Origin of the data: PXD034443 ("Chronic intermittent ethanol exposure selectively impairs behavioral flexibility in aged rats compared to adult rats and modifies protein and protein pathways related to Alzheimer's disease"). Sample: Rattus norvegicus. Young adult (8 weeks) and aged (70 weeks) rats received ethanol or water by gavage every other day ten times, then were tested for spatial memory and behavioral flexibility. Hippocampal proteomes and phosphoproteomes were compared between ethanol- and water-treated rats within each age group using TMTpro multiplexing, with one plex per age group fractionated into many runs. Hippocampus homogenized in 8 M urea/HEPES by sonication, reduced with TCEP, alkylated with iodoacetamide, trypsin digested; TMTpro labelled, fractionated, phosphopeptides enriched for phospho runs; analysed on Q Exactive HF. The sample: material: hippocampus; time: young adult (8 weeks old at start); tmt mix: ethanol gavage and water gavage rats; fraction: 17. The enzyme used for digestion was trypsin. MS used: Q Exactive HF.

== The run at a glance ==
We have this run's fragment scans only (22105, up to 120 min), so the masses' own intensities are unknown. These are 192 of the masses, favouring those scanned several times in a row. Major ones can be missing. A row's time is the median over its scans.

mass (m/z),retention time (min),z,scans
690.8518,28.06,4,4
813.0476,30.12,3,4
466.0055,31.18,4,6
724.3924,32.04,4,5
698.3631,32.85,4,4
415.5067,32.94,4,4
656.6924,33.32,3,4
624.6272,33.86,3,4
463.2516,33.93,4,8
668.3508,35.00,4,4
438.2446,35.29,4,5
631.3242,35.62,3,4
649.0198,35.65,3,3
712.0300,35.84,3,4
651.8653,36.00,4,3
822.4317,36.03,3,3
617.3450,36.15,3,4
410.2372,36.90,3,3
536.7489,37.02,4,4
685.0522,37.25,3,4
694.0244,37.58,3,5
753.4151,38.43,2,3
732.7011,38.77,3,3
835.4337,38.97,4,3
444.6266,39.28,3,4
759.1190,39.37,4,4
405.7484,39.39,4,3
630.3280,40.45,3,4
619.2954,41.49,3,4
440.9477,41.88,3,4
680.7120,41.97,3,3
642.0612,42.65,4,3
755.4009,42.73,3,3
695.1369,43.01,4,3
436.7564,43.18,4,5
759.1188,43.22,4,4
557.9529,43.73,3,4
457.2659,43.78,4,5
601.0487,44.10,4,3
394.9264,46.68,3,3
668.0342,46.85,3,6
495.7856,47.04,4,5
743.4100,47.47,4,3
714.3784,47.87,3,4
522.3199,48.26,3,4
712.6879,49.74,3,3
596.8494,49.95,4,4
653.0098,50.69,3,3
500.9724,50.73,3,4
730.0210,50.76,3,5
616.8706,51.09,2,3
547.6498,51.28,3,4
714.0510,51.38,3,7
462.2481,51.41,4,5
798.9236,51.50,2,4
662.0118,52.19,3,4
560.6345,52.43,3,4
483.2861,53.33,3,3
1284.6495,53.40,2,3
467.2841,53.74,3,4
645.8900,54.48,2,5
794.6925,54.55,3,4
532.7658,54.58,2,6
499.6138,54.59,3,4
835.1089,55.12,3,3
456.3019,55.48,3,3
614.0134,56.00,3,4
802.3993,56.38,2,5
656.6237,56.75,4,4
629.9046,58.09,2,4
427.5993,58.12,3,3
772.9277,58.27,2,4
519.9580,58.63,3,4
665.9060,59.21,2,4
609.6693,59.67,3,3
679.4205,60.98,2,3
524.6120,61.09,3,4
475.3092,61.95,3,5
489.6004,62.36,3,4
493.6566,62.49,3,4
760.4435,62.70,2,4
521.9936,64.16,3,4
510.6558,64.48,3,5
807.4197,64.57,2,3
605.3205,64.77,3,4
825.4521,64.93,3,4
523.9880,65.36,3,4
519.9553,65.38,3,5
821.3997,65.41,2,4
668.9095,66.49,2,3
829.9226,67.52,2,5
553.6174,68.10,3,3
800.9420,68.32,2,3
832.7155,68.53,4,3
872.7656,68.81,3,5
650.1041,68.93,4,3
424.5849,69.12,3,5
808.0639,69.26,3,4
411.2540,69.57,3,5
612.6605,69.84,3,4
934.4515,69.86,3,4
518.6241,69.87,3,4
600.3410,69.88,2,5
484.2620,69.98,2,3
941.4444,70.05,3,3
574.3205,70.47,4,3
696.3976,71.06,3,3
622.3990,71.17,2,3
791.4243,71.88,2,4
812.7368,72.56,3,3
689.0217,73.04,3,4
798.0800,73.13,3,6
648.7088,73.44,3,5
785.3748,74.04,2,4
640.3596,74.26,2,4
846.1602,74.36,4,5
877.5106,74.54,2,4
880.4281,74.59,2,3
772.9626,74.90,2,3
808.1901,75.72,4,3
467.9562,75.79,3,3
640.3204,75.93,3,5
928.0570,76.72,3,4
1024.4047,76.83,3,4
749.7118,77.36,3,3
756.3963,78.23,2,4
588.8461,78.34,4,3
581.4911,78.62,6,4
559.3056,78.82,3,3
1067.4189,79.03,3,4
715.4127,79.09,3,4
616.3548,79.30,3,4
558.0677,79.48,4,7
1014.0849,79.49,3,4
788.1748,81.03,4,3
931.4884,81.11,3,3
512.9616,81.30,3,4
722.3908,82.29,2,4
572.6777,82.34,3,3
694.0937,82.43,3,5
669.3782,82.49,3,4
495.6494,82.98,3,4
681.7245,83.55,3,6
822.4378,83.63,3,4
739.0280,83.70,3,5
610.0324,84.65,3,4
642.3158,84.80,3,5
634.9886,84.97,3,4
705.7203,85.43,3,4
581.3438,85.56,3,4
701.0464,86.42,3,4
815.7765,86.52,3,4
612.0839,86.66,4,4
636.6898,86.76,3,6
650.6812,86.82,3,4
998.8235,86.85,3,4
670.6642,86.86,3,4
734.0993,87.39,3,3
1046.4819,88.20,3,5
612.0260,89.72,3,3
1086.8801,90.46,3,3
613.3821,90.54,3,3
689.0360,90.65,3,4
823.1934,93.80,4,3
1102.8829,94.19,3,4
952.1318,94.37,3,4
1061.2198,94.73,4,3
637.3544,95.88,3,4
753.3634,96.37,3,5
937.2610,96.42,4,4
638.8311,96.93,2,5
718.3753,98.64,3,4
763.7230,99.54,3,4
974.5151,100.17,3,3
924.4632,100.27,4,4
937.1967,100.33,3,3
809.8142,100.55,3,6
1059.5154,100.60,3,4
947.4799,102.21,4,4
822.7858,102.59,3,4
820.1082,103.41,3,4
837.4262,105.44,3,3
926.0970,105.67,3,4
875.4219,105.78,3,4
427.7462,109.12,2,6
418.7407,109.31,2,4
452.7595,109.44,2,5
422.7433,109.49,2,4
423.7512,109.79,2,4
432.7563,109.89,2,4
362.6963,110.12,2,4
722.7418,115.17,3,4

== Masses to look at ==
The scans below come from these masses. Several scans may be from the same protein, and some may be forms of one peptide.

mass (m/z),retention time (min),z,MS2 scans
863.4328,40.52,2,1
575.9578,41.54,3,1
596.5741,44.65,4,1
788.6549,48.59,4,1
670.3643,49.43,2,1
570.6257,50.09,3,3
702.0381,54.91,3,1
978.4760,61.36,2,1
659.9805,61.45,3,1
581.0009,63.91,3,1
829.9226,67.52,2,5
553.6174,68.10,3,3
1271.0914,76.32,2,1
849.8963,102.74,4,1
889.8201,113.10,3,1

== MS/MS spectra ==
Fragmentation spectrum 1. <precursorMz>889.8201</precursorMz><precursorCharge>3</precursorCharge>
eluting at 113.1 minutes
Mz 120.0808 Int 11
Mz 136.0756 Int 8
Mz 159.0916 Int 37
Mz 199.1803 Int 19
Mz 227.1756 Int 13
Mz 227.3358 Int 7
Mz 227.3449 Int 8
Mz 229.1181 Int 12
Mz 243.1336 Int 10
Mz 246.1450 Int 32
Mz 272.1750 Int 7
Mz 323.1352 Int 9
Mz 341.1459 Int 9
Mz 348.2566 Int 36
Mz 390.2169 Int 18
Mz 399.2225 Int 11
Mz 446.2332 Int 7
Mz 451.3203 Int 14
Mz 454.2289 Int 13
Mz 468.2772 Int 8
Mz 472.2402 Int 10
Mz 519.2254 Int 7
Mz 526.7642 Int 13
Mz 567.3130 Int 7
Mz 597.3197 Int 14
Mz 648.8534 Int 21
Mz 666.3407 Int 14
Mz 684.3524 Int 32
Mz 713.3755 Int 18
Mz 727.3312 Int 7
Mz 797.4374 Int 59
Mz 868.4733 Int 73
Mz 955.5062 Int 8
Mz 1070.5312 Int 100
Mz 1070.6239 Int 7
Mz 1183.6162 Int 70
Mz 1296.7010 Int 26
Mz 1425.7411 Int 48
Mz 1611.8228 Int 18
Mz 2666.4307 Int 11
Ions assigned: [(246.1450, "y2"), (468.2772, "b1"), (597.3197, "b2"), (684.3524, "b3"), (797.4374, "b4"), (868.4733, "b5"), (955.5062, "b6"), (1070.5312, "b7"), (1183.6162, "b8"), (1296.7010, "b9"), (1425.7411, "b10"), (1611.8228, "b11"), (229.1181, "y2-NH3"), (666.3407, "b3-H2O"), (199.1803, "int. LL-CO"), (227.1756, "int. LL"), (243.1336, "int. LE"), (472.2402, "int. IEQT"), (136.0756, "imm. Y"), (159.0916, "imm. W")]
Candidate: [+304.2071]-YESLASDLLEWIEQTIIILN 99%

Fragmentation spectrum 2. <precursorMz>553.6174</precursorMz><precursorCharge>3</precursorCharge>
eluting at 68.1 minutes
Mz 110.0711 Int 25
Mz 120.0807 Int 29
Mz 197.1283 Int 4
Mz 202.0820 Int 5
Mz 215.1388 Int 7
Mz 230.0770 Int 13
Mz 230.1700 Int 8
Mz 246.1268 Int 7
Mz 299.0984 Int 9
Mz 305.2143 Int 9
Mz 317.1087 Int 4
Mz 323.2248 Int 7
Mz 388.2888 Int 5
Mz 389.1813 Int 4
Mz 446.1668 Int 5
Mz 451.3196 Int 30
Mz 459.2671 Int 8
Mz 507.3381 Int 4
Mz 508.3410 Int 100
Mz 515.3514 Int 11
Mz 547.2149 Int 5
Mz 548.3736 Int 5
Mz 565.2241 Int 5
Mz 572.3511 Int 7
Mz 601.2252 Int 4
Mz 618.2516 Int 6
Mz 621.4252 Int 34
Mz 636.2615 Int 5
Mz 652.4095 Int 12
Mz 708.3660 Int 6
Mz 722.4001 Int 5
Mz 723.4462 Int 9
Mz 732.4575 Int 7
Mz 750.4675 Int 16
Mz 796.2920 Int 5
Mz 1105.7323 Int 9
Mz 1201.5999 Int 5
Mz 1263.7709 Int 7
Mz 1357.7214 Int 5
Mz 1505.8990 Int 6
Ions assigned: [(451.3196, "y1"), (508.3410, "y2"), (621.4252, "y3"), (750.4675, "y4"), (230.0770, "b2"), (317.1087, "b3"), (565.2241, "b5"), (636.2615, "b6"), (796.2920, "b7"), (732.4575, "y4-H2O"), (299.0984, "b3-H2O"), (446.1668, "b4-H2O"), (547.2149, "b5-H2O"), (618.2516, "b6-H2O"), (202.0820, "a2"), (120.0807, "imm. F"), (305.2143, "whole tag")]
Candidate: NDSFTAC[+57.0215]IELGK[+304.2071] 99%

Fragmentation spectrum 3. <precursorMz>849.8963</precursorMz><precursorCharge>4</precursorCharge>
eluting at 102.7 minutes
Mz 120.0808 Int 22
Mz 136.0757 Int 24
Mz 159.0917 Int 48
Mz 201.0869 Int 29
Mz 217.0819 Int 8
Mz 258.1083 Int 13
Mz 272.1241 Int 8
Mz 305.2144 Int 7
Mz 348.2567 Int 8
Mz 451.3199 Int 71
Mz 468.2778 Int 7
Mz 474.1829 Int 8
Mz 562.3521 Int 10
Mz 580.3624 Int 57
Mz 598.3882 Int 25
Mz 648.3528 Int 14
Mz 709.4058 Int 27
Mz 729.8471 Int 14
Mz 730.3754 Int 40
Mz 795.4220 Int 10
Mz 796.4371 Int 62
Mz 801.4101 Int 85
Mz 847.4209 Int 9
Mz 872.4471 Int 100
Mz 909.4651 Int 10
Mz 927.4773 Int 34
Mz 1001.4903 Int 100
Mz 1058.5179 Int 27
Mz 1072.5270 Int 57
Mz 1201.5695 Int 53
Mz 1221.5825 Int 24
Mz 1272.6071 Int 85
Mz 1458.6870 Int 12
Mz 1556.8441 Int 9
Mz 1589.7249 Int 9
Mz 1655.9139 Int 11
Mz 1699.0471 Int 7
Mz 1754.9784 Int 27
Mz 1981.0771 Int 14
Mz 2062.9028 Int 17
Ions assigned: [(451.3199, "y1"), (580.3624, "y2"), (709.4058, "y3"), (796.4371, "y4"), (927.4773, "y5"), (1058.5179, "y6"), (1221.5825, "y7"), (468.2778, "b1"), (730.3754, "b3"), (801.4101, "b4"), (872.4471, "b5"), (1001.4903, "b6"), (1072.5270, "b7"), (1201.5695, "b8"), (1272.6071, "b9"), (1458.6870, "b10"), (1589.7249, "b11"), (2062.9028, "b15"), (562.3521, "y2-H2O"), (909.4651, "y5-H2O"), (201.0869, "int. AE"), (217.0819, "int. SE"), (258.1083, "int. EQ"), (272.1241, "int. AAE"), (474.1829, "int. SEQE"), (120.0808, "imm. F"), (136.0757, "imm. Y"), (159.0917, "imm. W"), (305.2144, "whole tag")]
Candidate: [+304.2071]-YFDAAEAEAWMSEQELYMMSEEK[+304.2071] 99%

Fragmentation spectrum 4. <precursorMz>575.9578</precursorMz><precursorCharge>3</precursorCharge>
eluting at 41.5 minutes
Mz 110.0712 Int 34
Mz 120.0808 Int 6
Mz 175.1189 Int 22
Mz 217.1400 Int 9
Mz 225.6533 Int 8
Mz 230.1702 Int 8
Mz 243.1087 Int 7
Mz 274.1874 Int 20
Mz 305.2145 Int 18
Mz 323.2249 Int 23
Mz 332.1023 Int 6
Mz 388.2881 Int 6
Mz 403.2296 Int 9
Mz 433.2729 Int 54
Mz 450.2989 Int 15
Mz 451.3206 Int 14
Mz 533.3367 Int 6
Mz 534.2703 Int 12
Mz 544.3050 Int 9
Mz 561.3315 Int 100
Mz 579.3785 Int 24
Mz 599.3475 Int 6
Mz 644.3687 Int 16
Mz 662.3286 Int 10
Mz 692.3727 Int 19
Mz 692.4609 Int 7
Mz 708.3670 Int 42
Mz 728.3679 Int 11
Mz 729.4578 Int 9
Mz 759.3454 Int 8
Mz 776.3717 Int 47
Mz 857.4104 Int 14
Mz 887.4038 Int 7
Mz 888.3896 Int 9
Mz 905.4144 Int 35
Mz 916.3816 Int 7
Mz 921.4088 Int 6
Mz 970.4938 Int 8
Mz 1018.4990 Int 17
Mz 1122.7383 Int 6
Ions assigned: [(175.1189, "y1"), (274.1874, "y2"), (403.2296, "y3"), (534.2703, "y4"), (662.3286, "y5"), (776.3717, "y6"), (905.4144, "y7"), (1018.4990, "y8"), (433.2729, "b1"), (561.3315, "b2"), (708.3670, "b3"), (759.3454, "y6-NH3"), (887.4038, "y7-H2O"), (888.3896, "y7-NH3"), (544.3050, "b2-NH3"), (644.3687, "b3-CH4SO"), (533.3367, "a2"), (243.1087, "int. NQ"), (305.2145, "whole tag")]
Candidate: [+304.2071]-QQM[+15.9949]LENQMEVR 99%

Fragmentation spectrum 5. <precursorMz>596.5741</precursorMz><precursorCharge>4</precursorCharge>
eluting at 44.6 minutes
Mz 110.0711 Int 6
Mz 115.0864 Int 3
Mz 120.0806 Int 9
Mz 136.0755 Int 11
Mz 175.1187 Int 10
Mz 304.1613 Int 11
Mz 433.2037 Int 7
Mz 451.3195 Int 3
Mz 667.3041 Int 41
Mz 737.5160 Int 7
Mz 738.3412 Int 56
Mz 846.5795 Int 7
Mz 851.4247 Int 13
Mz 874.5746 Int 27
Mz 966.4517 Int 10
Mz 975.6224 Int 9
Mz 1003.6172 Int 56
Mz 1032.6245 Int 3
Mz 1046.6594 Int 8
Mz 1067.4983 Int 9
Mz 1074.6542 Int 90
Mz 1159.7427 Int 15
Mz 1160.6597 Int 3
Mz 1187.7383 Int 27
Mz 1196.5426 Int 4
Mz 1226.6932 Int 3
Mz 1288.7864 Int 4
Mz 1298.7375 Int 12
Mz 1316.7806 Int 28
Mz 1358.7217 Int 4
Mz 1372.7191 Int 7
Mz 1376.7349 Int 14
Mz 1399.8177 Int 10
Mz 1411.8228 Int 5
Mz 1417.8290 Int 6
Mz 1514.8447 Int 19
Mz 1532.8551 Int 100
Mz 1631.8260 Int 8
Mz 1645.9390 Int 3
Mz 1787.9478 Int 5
Ions assigned: [(175.1187, "y1"), (304.1613, "y2"), (433.2037, "y3"), (667.3041, "y5"), (738.3412, "y6"), (851.4247, "y7"), (966.4517, "y8"), (1067.4983, "y9"), (1196.5426, "y10"), (737.5160, "b1"), (874.5746, "b2"), (1003.6172, "b3"), (1074.6542, "b4"), (1187.7383, "b5"), (1316.7806, "b6"), (1417.8290, "b7"), (1532.8551, "b8"), (1645.9390, "b9"), (1399.8177, "b7-H2O"), (1514.8447, "b8-H2O"), (846.5795, "a2"), (975.6224, "a3"), (1046.6594, "a4"), (1159.7427, "a5"), (1288.7864, "a6"), (110.0711, "imm. H"), (136.0755, "imm. Y")]
Candidate: [+304.2071]-K[+304.2071]HEAIETDIAAYEER 99%

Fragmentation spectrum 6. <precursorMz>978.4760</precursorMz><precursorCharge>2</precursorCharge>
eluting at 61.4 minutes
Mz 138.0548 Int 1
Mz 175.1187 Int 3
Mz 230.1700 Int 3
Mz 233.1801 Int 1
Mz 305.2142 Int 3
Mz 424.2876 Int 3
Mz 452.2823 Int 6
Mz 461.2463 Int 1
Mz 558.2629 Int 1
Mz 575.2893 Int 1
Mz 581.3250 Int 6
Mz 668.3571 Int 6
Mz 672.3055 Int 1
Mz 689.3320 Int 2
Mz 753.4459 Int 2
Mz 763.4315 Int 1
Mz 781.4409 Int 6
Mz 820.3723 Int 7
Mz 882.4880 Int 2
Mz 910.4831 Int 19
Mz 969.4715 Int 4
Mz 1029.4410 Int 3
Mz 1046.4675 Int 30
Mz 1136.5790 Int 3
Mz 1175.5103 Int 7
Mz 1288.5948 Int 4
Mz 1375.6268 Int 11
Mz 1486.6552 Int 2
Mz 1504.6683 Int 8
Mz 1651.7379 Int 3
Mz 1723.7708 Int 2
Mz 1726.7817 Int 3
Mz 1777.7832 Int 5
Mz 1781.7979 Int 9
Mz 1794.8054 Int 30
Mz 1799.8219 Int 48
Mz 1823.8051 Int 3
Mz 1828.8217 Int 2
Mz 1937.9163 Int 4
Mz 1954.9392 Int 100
Ions assigned: [(175.1187, "y1"), (461.2463, "y4"), (575.2893, "y5"), (689.3320, "y6"), (820.3723, "y7"), (1046.4675, "y9"), (1175.5103, "y10"), (1288.5948, "y11"), (1375.6268, "y12"), (1504.6683, "y13"), (452.2823, "b1"), (581.3250, "b2"), (668.3571, "b3"), (781.4409, "b4"), (910.4831, "b5"), (1136.5790, "b7"), (558.2629, "y5-NH3"), (672.3055, "y6-NH3"), (1029.4410, "y9-NH3"), (1486.6552, "y13-H2O"), (763.4315, "b4-H2O"), (424.2876, "a1"), (753.4459, "a4"), (882.4880, "a5"), (969.4715, "p-H2O++"), (305.2142, "whole tag")]
Candidate: [+304.2071]-FESLEPEMNNQASR 99%

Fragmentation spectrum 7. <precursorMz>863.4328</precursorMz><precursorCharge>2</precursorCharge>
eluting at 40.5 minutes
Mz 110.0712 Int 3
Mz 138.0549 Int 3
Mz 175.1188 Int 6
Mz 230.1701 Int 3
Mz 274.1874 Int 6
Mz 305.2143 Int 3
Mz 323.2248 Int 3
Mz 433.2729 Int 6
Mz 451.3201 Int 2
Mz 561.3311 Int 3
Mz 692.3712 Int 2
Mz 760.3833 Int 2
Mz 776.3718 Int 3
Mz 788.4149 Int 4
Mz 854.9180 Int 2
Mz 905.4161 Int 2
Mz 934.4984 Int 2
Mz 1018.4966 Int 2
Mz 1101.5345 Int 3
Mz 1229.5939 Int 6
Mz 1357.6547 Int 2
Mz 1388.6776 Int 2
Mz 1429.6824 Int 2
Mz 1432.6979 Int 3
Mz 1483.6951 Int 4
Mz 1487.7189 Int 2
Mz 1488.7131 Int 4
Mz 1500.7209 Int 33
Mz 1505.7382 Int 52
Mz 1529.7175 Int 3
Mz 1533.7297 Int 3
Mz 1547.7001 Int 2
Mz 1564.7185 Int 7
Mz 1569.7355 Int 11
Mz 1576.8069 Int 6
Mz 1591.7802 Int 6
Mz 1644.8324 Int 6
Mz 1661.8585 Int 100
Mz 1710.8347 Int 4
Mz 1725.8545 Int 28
The same neutral mass as scan 4, at another charge. The peaks in common include that scan's b1, b2, y1, y2, y6, y7 and y8.
Ions assigned: [(175.1188, "y1"), (274.1874, "y2"), (776.3718, "y6"), (905.4161, "y7"), (1018.4966, "y8"), (433.2729, "b1"), (561.3311, "b2"), (1101.5345, "y9-CH4SO"), (1229.5939, "y10-CH4SO"), (1388.6776, "b9-CH4SO"), (1533.7297, "b10-H2O"), (854.9180, "p-NH3++"), (1725.8545, "p"), (305.2143, "whole tag")]
Candidate: [+304.2071]-QQM[+15.9949]LENQMEVR 85%

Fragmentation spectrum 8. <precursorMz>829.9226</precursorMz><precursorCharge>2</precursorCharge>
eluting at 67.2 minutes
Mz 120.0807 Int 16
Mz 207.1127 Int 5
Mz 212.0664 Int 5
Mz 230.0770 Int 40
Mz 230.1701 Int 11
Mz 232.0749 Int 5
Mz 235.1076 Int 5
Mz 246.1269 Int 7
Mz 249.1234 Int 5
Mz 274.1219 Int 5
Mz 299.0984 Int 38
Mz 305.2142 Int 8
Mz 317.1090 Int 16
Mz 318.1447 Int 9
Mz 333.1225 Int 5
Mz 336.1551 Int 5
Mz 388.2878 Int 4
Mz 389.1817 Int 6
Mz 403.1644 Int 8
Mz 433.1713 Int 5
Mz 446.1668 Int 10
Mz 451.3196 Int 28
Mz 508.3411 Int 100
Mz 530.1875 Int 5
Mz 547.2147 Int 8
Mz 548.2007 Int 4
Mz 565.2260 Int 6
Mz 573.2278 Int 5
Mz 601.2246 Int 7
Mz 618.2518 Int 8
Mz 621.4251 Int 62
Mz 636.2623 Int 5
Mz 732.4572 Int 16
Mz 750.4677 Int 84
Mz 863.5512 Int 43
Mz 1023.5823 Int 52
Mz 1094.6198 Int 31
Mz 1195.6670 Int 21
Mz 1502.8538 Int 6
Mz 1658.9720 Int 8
Same neutral mass as scan 2, at another charge. Shared peaks include scan 2's b2, b3, b5, b6, y1, y2, y3 and y4.
Ions assigned: [(451.3196, "y1"), (508.3411, "y2"), (621.4251, "y3"), (750.4677, "y4"), (863.5512, "y5"), (1023.5823, "y6"), (1094.6198, "y7"), (1195.6670, "y8"), (230.0770, "b2"), (317.1090, "b3"), (565.2260, "b5"), (636.2623, "b6"), (732.4572, "y4-H2O"), (212.0664, "b2-H2O"), (299.0984, "b3-H2O"), (446.1668, "b4-H2O"), (547.2147, "b5-H2O"), (548.2007, "b5-NH3"), (618.2518, "b6-H2O"), (207.1127, "int. SF-CO"), (232.0749, "int. AC[+57.0215]"), (235.1076, "int. SF"), (246.1269, "int. C[+57.0215]I-CO"), (249.1234, "int. FT"), (274.1219, "int. C[+57.0215]I"), (318.1447, "int. SFT-H2O"), (333.1225, "int. TAC[+57.0215]"), (336.1551, "int. SFT"), (403.1644, "int. C[+57.0215]IE"), (120.0807, "imm. F"), (305.2142, "whole tag")]
Candidate: NDSFTAC[+57.0215]IELGK[+304.2071] 99%

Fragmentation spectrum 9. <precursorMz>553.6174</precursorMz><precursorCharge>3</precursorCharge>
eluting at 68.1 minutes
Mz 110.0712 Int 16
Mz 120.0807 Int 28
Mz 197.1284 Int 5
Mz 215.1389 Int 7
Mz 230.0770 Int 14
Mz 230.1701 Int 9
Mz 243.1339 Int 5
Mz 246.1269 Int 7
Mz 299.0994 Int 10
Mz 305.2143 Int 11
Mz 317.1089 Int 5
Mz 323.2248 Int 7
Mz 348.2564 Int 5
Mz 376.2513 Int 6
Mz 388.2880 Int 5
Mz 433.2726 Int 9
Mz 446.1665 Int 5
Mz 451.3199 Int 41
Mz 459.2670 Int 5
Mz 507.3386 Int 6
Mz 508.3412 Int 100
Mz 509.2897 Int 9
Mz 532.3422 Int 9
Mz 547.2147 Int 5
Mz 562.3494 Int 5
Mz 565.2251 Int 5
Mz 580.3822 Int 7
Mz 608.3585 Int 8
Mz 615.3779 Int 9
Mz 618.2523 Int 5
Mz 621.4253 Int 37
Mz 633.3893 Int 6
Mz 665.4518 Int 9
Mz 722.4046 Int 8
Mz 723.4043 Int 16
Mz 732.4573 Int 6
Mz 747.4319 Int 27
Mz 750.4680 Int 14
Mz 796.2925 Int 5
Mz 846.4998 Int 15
The same precursor as scan 2 and at about the same time. The peaks in common include scan 2's b2, b3, b5, b7, y1, y2, y3 and y4.
Ions assigned: [(451.3199, "y1"), (508.3412, "y2"), (621.4253, "y3"), (750.4680, "y4"), (230.0770, "b2"), (317.1089, "b3"), (565.2251, "b5"), (796.2925, "b7"), (732.4573, "y4-H2O"), (299.0994, "b3-H2O"), (446.1665, "b4-H2O"), (547.2147, "b5-H2O"), (618.2523, "b6-H2O"), (215.1389, "int. IE-CO"), (243.1339, "int. IE"), (120.0807, "imm. F"), (305.2143, "whole tag")]
Candidate: NDSFTAC[+57.0215]IELGK[+304.2071] 99%

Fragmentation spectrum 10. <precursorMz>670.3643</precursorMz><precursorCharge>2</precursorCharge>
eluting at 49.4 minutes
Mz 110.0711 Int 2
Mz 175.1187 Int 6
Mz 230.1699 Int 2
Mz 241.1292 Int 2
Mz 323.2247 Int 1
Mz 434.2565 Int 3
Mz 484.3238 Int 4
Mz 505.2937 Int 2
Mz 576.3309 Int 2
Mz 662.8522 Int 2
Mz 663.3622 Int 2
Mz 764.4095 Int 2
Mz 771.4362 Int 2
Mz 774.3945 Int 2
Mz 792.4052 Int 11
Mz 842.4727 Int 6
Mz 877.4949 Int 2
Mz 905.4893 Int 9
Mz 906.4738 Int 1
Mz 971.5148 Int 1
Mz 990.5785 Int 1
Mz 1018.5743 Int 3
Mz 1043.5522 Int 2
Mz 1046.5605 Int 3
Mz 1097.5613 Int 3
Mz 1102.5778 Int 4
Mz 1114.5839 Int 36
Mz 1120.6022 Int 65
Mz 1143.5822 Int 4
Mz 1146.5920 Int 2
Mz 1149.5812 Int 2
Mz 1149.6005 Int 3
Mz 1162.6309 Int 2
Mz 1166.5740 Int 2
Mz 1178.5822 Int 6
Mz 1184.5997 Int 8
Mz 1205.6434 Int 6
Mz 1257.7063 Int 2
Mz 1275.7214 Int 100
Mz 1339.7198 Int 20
Ions assigned: [(175.1187, "y1"), (906.4738, "y8"), (434.2565, "b1"), (505.2937, "b2"), (576.3309, "b3"), (663.3622, "b4"), (792.4052, "b5"), (905.4893, "b6"), (1018.5743, "b7"), (484.3238, "y4-CH4SO"), (771.4362, "y7-CH4SO"), (842.4727, "y8-CH4SO"), (774.3945, "b5-H2O"), (764.4095, "a5"), (877.4949, "a6"), (990.5785, "a7"), (1339.7198, "p")]
Candidate: [+304.2071]-EAASELLM[+15.9949]R 90%

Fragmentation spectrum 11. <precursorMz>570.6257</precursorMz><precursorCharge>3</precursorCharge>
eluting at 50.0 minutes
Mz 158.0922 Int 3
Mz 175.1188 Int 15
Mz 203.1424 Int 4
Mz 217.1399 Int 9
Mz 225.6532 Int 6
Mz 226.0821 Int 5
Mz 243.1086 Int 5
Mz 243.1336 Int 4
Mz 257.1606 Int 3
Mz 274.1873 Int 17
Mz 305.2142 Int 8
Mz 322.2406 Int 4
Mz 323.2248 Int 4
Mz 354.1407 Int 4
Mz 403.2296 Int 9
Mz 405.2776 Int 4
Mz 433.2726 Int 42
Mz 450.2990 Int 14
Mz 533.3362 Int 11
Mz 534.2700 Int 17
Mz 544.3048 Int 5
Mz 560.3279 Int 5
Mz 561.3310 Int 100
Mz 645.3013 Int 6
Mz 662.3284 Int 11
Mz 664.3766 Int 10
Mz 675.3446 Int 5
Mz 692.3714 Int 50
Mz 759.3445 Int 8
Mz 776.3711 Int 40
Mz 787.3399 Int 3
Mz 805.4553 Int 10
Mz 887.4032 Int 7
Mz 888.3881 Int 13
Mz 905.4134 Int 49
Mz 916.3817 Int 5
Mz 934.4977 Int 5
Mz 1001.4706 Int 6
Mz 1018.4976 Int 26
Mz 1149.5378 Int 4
Relative to scan 7, this peptide measures about 16.00 Da lighter. Shared peaks include scan 7's b1, b2, y1, y2, y6, y7 and y8.
Ions assigned: [(175.1188, "y1"), (274.1873, "y2"), (403.2296, "y3"), (534.2700, "y4"), (662.3284, "y5"), (776.3711, "y6"), (905.4134, "y7"), (1018.4976, "y8"), (1149.5378, "y9"), (433.2726, "b1"), (561.3310, "b2"), (692.3714, "b3"), (805.4553, "b4"), (934.4977, "b5"), (158.0922, "y1-NH3"), (257.1606, "y2-NH3"), (645.3013, "y5-NH3"), (759.3445, "y6-NH3"), (887.4032, "y7-H2O"), (888.3881, "y7-NH3"), (1001.4706, "y8-NH3"), (544.3048, "b2-NH3"), (675.3446, "b3-NH3"), (405.2776, "a1"), (533.3362, "a2"), (664.3766, "a3"), (243.1086, "int. NQ"), (243.1336, "int. LE"), (305.2142, "whole tag")]
Candidate: [+304.2071]-QQMLENQMEVR 99%

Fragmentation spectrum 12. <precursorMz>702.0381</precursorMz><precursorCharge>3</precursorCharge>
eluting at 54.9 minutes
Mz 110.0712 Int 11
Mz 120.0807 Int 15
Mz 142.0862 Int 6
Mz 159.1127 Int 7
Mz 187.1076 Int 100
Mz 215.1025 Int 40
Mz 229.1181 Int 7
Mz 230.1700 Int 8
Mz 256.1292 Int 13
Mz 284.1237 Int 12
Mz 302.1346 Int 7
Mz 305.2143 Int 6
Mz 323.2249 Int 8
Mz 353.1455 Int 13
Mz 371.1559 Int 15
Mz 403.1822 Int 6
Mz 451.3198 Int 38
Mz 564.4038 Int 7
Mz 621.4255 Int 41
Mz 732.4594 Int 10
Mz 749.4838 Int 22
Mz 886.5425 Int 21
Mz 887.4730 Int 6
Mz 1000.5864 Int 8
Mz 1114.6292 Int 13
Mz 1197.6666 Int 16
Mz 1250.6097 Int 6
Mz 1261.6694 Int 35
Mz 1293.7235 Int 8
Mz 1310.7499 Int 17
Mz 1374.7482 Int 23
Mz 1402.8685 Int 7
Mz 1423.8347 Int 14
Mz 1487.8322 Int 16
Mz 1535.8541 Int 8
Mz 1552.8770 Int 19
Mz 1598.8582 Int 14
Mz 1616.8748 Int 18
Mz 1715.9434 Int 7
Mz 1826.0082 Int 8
Ions assigned: [(451.3198, "y1"), (564.4038, "y2"), (621.4255, "y3"), (749.4838, "y4"), (886.5425, "y5"), (1000.5864, "y6"), (1114.6292, "y7"), (1261.6694, "y8"), (1374.7482, "y9"), (1487.8322, "y10"), (1616.8748, "y11"), (1715.9434, "y12"), (215.1025, "b2"), (302.1346, "b3"), (732.4594, "y4-NH3"), (1197.6666, "y8-CH4SO"), (1310.7499, "y9-CH4SO"), (1423.8347, "y10-CH4SO"), (1552.8770, "y11-CH4SO"), (1598.8582, "y11-H2O"), (1826.0082, "y14-CH4SO"), (284.1237, "b3-H2O"), (371.1559, "b4-H2O"), (187.1076, "a2"), (229.1181, "int. VE"), (403.1822, "int. SSVE"), (110.0712, "imm. H"), (305.2143, "whole tag")]
Candidate: DVSSVELLM[+15.9949]NNHQGIK[+304.2071] 99%

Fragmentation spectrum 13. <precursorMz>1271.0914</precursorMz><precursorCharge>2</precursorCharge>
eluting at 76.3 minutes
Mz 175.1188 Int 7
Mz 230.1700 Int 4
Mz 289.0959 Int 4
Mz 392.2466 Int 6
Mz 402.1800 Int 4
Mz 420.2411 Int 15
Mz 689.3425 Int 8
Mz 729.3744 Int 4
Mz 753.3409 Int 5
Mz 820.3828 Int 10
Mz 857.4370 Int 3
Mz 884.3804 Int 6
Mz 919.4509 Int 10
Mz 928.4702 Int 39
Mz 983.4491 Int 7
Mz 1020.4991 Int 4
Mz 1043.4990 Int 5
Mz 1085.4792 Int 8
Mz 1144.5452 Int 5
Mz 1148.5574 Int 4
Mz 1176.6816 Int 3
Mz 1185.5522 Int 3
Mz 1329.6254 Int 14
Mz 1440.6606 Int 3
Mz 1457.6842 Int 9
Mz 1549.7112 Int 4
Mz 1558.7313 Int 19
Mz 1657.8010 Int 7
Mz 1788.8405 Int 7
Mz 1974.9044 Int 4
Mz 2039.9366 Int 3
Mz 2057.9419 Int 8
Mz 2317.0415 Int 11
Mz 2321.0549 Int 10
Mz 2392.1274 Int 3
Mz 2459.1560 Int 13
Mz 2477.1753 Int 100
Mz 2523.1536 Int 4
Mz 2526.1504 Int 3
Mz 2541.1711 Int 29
Ions assigned: [(175.1188, "y1"), (729.3744, "y5"), (857.4370, "y6"), (928.4702, "y7"), (1043.4990, "y8"), (1144.5452, "y9"), (1329.6254, "y11"), (1457.6842, "y12"), (1558.7313, "y13"), (1657.8010, "y14"), (1788.8405, "y15"), (1974.9044, "y17"), (420.2411, "b1"), (753.3409, "b4"), (884.3804, "b5"), (983.4491, "b6"), (1440.6606, "y12-NH3"), (2057.9419, "y18-CH4SO"), (689.3425, "b4-CH4SO"), (820.3828, "b5-CH4SO"), (919.4509, "b6-CH4SO"), (1020.4991, "b7-CH4SO"), (1148.5574, "b8-CH4SO"), (1549.7112, "b12-CH4SO"), (392.2466, "a1"), (2541.1711, "p")]
Candidate: [+304.2071]-DM[+15.9949]GEMVTQGQTDAQYMFLR 99%

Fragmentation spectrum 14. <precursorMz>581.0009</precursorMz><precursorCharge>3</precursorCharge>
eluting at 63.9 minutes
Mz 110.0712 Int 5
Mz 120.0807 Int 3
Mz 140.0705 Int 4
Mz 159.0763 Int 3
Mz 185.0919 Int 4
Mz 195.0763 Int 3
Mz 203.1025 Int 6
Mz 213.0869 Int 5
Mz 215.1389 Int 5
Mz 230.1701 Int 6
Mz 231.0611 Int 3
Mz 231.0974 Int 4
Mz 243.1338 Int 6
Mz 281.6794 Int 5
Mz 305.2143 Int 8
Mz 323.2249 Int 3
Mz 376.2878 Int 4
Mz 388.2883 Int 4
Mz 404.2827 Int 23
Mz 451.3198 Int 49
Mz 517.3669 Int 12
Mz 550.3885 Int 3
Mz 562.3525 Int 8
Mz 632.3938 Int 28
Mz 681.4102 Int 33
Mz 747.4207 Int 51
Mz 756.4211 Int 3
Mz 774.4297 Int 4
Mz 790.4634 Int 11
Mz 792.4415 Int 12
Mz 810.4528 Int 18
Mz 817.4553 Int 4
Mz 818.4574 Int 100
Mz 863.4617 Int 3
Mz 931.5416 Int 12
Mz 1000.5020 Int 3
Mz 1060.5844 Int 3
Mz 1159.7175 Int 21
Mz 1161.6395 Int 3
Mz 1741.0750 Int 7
Ions assigned: [(451.3198, "y1"), (681.4102, "y3"), (810.4528, "y4"), (404.2827, "b1"), (517.3669, "b2"), (632.3938, "b3"), (747.4207, "b4"), (818.4574, "b5"), (931.5416, "b6"), (1060.5844, "b7"), (1161.6395, "b8"), (562.3525, "y2-H2O"), (281.6794, "y2-H2O++"), (792.4415, "y4-H2O"), (376.2878, "a1"), (790.4634, "a5"), (203.1025, "int. ET-CO"), (213.0869, "int. ET-H2O"), (215.1389, "int. IE-CO"), (231.0611, "int. DN[+0.9840]"), (231.0974, "int. ET"), (243.1338, "int. IE"), (305.2143, "whole tag")]
Candidate: [+304.2071]-VLDN[+0.9840]AIETEK[+304.2071] 99%

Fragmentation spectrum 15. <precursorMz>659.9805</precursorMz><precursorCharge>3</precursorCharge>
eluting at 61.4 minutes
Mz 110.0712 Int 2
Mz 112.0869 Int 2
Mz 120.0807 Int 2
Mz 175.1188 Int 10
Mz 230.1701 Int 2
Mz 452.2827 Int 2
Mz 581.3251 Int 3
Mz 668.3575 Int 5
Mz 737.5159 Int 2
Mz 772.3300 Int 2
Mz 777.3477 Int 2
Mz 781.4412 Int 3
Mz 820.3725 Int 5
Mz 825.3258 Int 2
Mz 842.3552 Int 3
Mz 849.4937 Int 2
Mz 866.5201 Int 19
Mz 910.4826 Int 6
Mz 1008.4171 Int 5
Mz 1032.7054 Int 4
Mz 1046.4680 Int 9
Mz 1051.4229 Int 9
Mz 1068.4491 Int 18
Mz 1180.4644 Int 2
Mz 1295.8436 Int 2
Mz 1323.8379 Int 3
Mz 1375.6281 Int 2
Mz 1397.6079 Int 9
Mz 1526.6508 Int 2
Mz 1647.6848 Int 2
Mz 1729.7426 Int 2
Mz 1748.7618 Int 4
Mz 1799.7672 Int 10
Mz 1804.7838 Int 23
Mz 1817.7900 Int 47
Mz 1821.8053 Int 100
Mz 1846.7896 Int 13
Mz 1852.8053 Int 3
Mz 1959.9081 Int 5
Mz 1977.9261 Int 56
Against scan 6, the neutral mass is about 21.98 Da heavier. Shared peaks include scan 6's b1, b2, b3, b4, b5, y1 and y7. Shifted by that mass: that scan's y9 to 1068.4491, y12 to 1397.6079, y13 to 1526.6508.
Ions assigned: [(175.1188, "y1"), (820.3725, "y7"), (1068.4491, "y9"), (1397.6079, "y12"), (1526.6508, "y13"), (452.2827, "b1"), (581.3251, "b2"), (668.3575, "b3"), (781.4412, "b4"), (910.4826, "b5"), (1051.4229, "y9-NH3"), (1180.4644, "y10-NH3"), (1977.9261, "p"), (112.0869, "imm. R-NH3"), (120.0807, "imm. F")]
Candidate: [+304.2071]-FESLEPEMNNQASR with a sodium ion in place of a proton (+21.982 Da) (unlocalised) 90%

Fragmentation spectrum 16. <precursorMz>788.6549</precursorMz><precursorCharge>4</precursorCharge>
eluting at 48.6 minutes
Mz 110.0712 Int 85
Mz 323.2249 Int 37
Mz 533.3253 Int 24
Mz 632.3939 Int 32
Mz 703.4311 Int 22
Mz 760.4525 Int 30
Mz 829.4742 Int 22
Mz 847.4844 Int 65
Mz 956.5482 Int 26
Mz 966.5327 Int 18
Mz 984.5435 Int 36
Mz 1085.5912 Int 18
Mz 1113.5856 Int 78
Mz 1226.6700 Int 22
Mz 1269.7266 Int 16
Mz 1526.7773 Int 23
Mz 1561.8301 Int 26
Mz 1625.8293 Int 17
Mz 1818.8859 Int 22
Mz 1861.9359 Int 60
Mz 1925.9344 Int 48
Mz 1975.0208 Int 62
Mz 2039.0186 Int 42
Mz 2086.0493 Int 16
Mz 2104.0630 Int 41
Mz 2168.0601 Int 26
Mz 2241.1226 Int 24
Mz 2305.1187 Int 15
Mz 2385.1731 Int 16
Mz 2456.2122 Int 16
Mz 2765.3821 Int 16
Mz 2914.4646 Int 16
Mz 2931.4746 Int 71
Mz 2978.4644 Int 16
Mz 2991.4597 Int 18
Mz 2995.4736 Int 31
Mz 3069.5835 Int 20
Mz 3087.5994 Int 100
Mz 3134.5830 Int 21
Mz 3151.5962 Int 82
Ions assigned: [(533.3253, "b2"), (632.3939, "b3"), (703.4311, "b4"), (760.4525, "b5"), (847.4844, "b6"), (984.5435, "b7"), (1113.5856, "b8"), (1226.6700, "b9"), (1526.7773, "b12"), (1818.8859, "b14"), (829.4742, "b6-H2O"), (966.5327, "b7-H2O"), (2765.3821, "b22-CH4SO"), (956.5482, "a7"), (1085.5912, "a8"), (110.0712, "imm. H")]
Candidate: [+304.2071]-EVVAGSHELGQDYEHVTM[+15.9949]LQERFR as its M+1 isotope 85%

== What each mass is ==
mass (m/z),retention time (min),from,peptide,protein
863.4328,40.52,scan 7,[+304.2071]-QQM[+15.9949]LENQMEVR,Sptbn1
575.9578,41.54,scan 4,[+304.2071]-QQM[+15.9949]LENQMEVR,Sptbn1
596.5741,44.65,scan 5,[+304.2071]-K[+304.2071]HEAIETDIAAYEER,Sptbn1
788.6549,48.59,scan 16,[+304.2071]-EVVAGSHELGQDYEHVTM[+15.9949]LQERFR as its M+1 isotope,Sptbn1
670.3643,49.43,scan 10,[+304.2071]-EAASELLM[+15.9949]R,Sptbn1
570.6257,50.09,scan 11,[+304.2071]-QQMLENQMEVR,Sptbn1
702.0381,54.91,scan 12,DVSSVELLM[+15.9949]NNHQGIK[+304.2071],Sptbn1
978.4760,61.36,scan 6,[+304.2071]-FESLEPEMNNQASR,Sptbn1
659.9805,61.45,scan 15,"[+304.2071]-FESLEPEMNNQASR and a sodium ion in place of a proton (+21.982 Da), position not fixed by the fragments",Sptbn1
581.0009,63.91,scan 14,[+304.2071]-VLDN[+0.9840]AIETEK[+304.2071],Sptbn1
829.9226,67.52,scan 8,NDSFTAC[+57.0215]IELGK[+304.2071],Sptbn1
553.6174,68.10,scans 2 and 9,NDSFTAC[+57.0215]IELGK[+304.2071],Sptbn1
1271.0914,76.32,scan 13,[+304.2071]-DM[+15.9949]GEMVTQGQTDAQYMFLR,Sptbn1
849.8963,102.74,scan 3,[+304.2071]-YFDAAEAEAWMSEQELYMMSEEK[+304.2071],Sptbn1
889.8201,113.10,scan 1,[+304.2071]-YESLASDLLEWIEQTIIILN,Sptbn1

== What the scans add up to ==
- Scans 1, 2, 3, 4, 5, 6, 7, 8, 9, 10, 11, 12, 13, 14, 15 and 16: 11 peptides of Spectrin beta chain (Sptbn1, A6JQC5). These scans cover residues 293-302, 307-326, 463-477, 891-904, 1123-1141, 1262-1270, 1422-1432, 1598-1620, 1718-1741, 1942-1957 and 1964-1975 of its 2363 residues.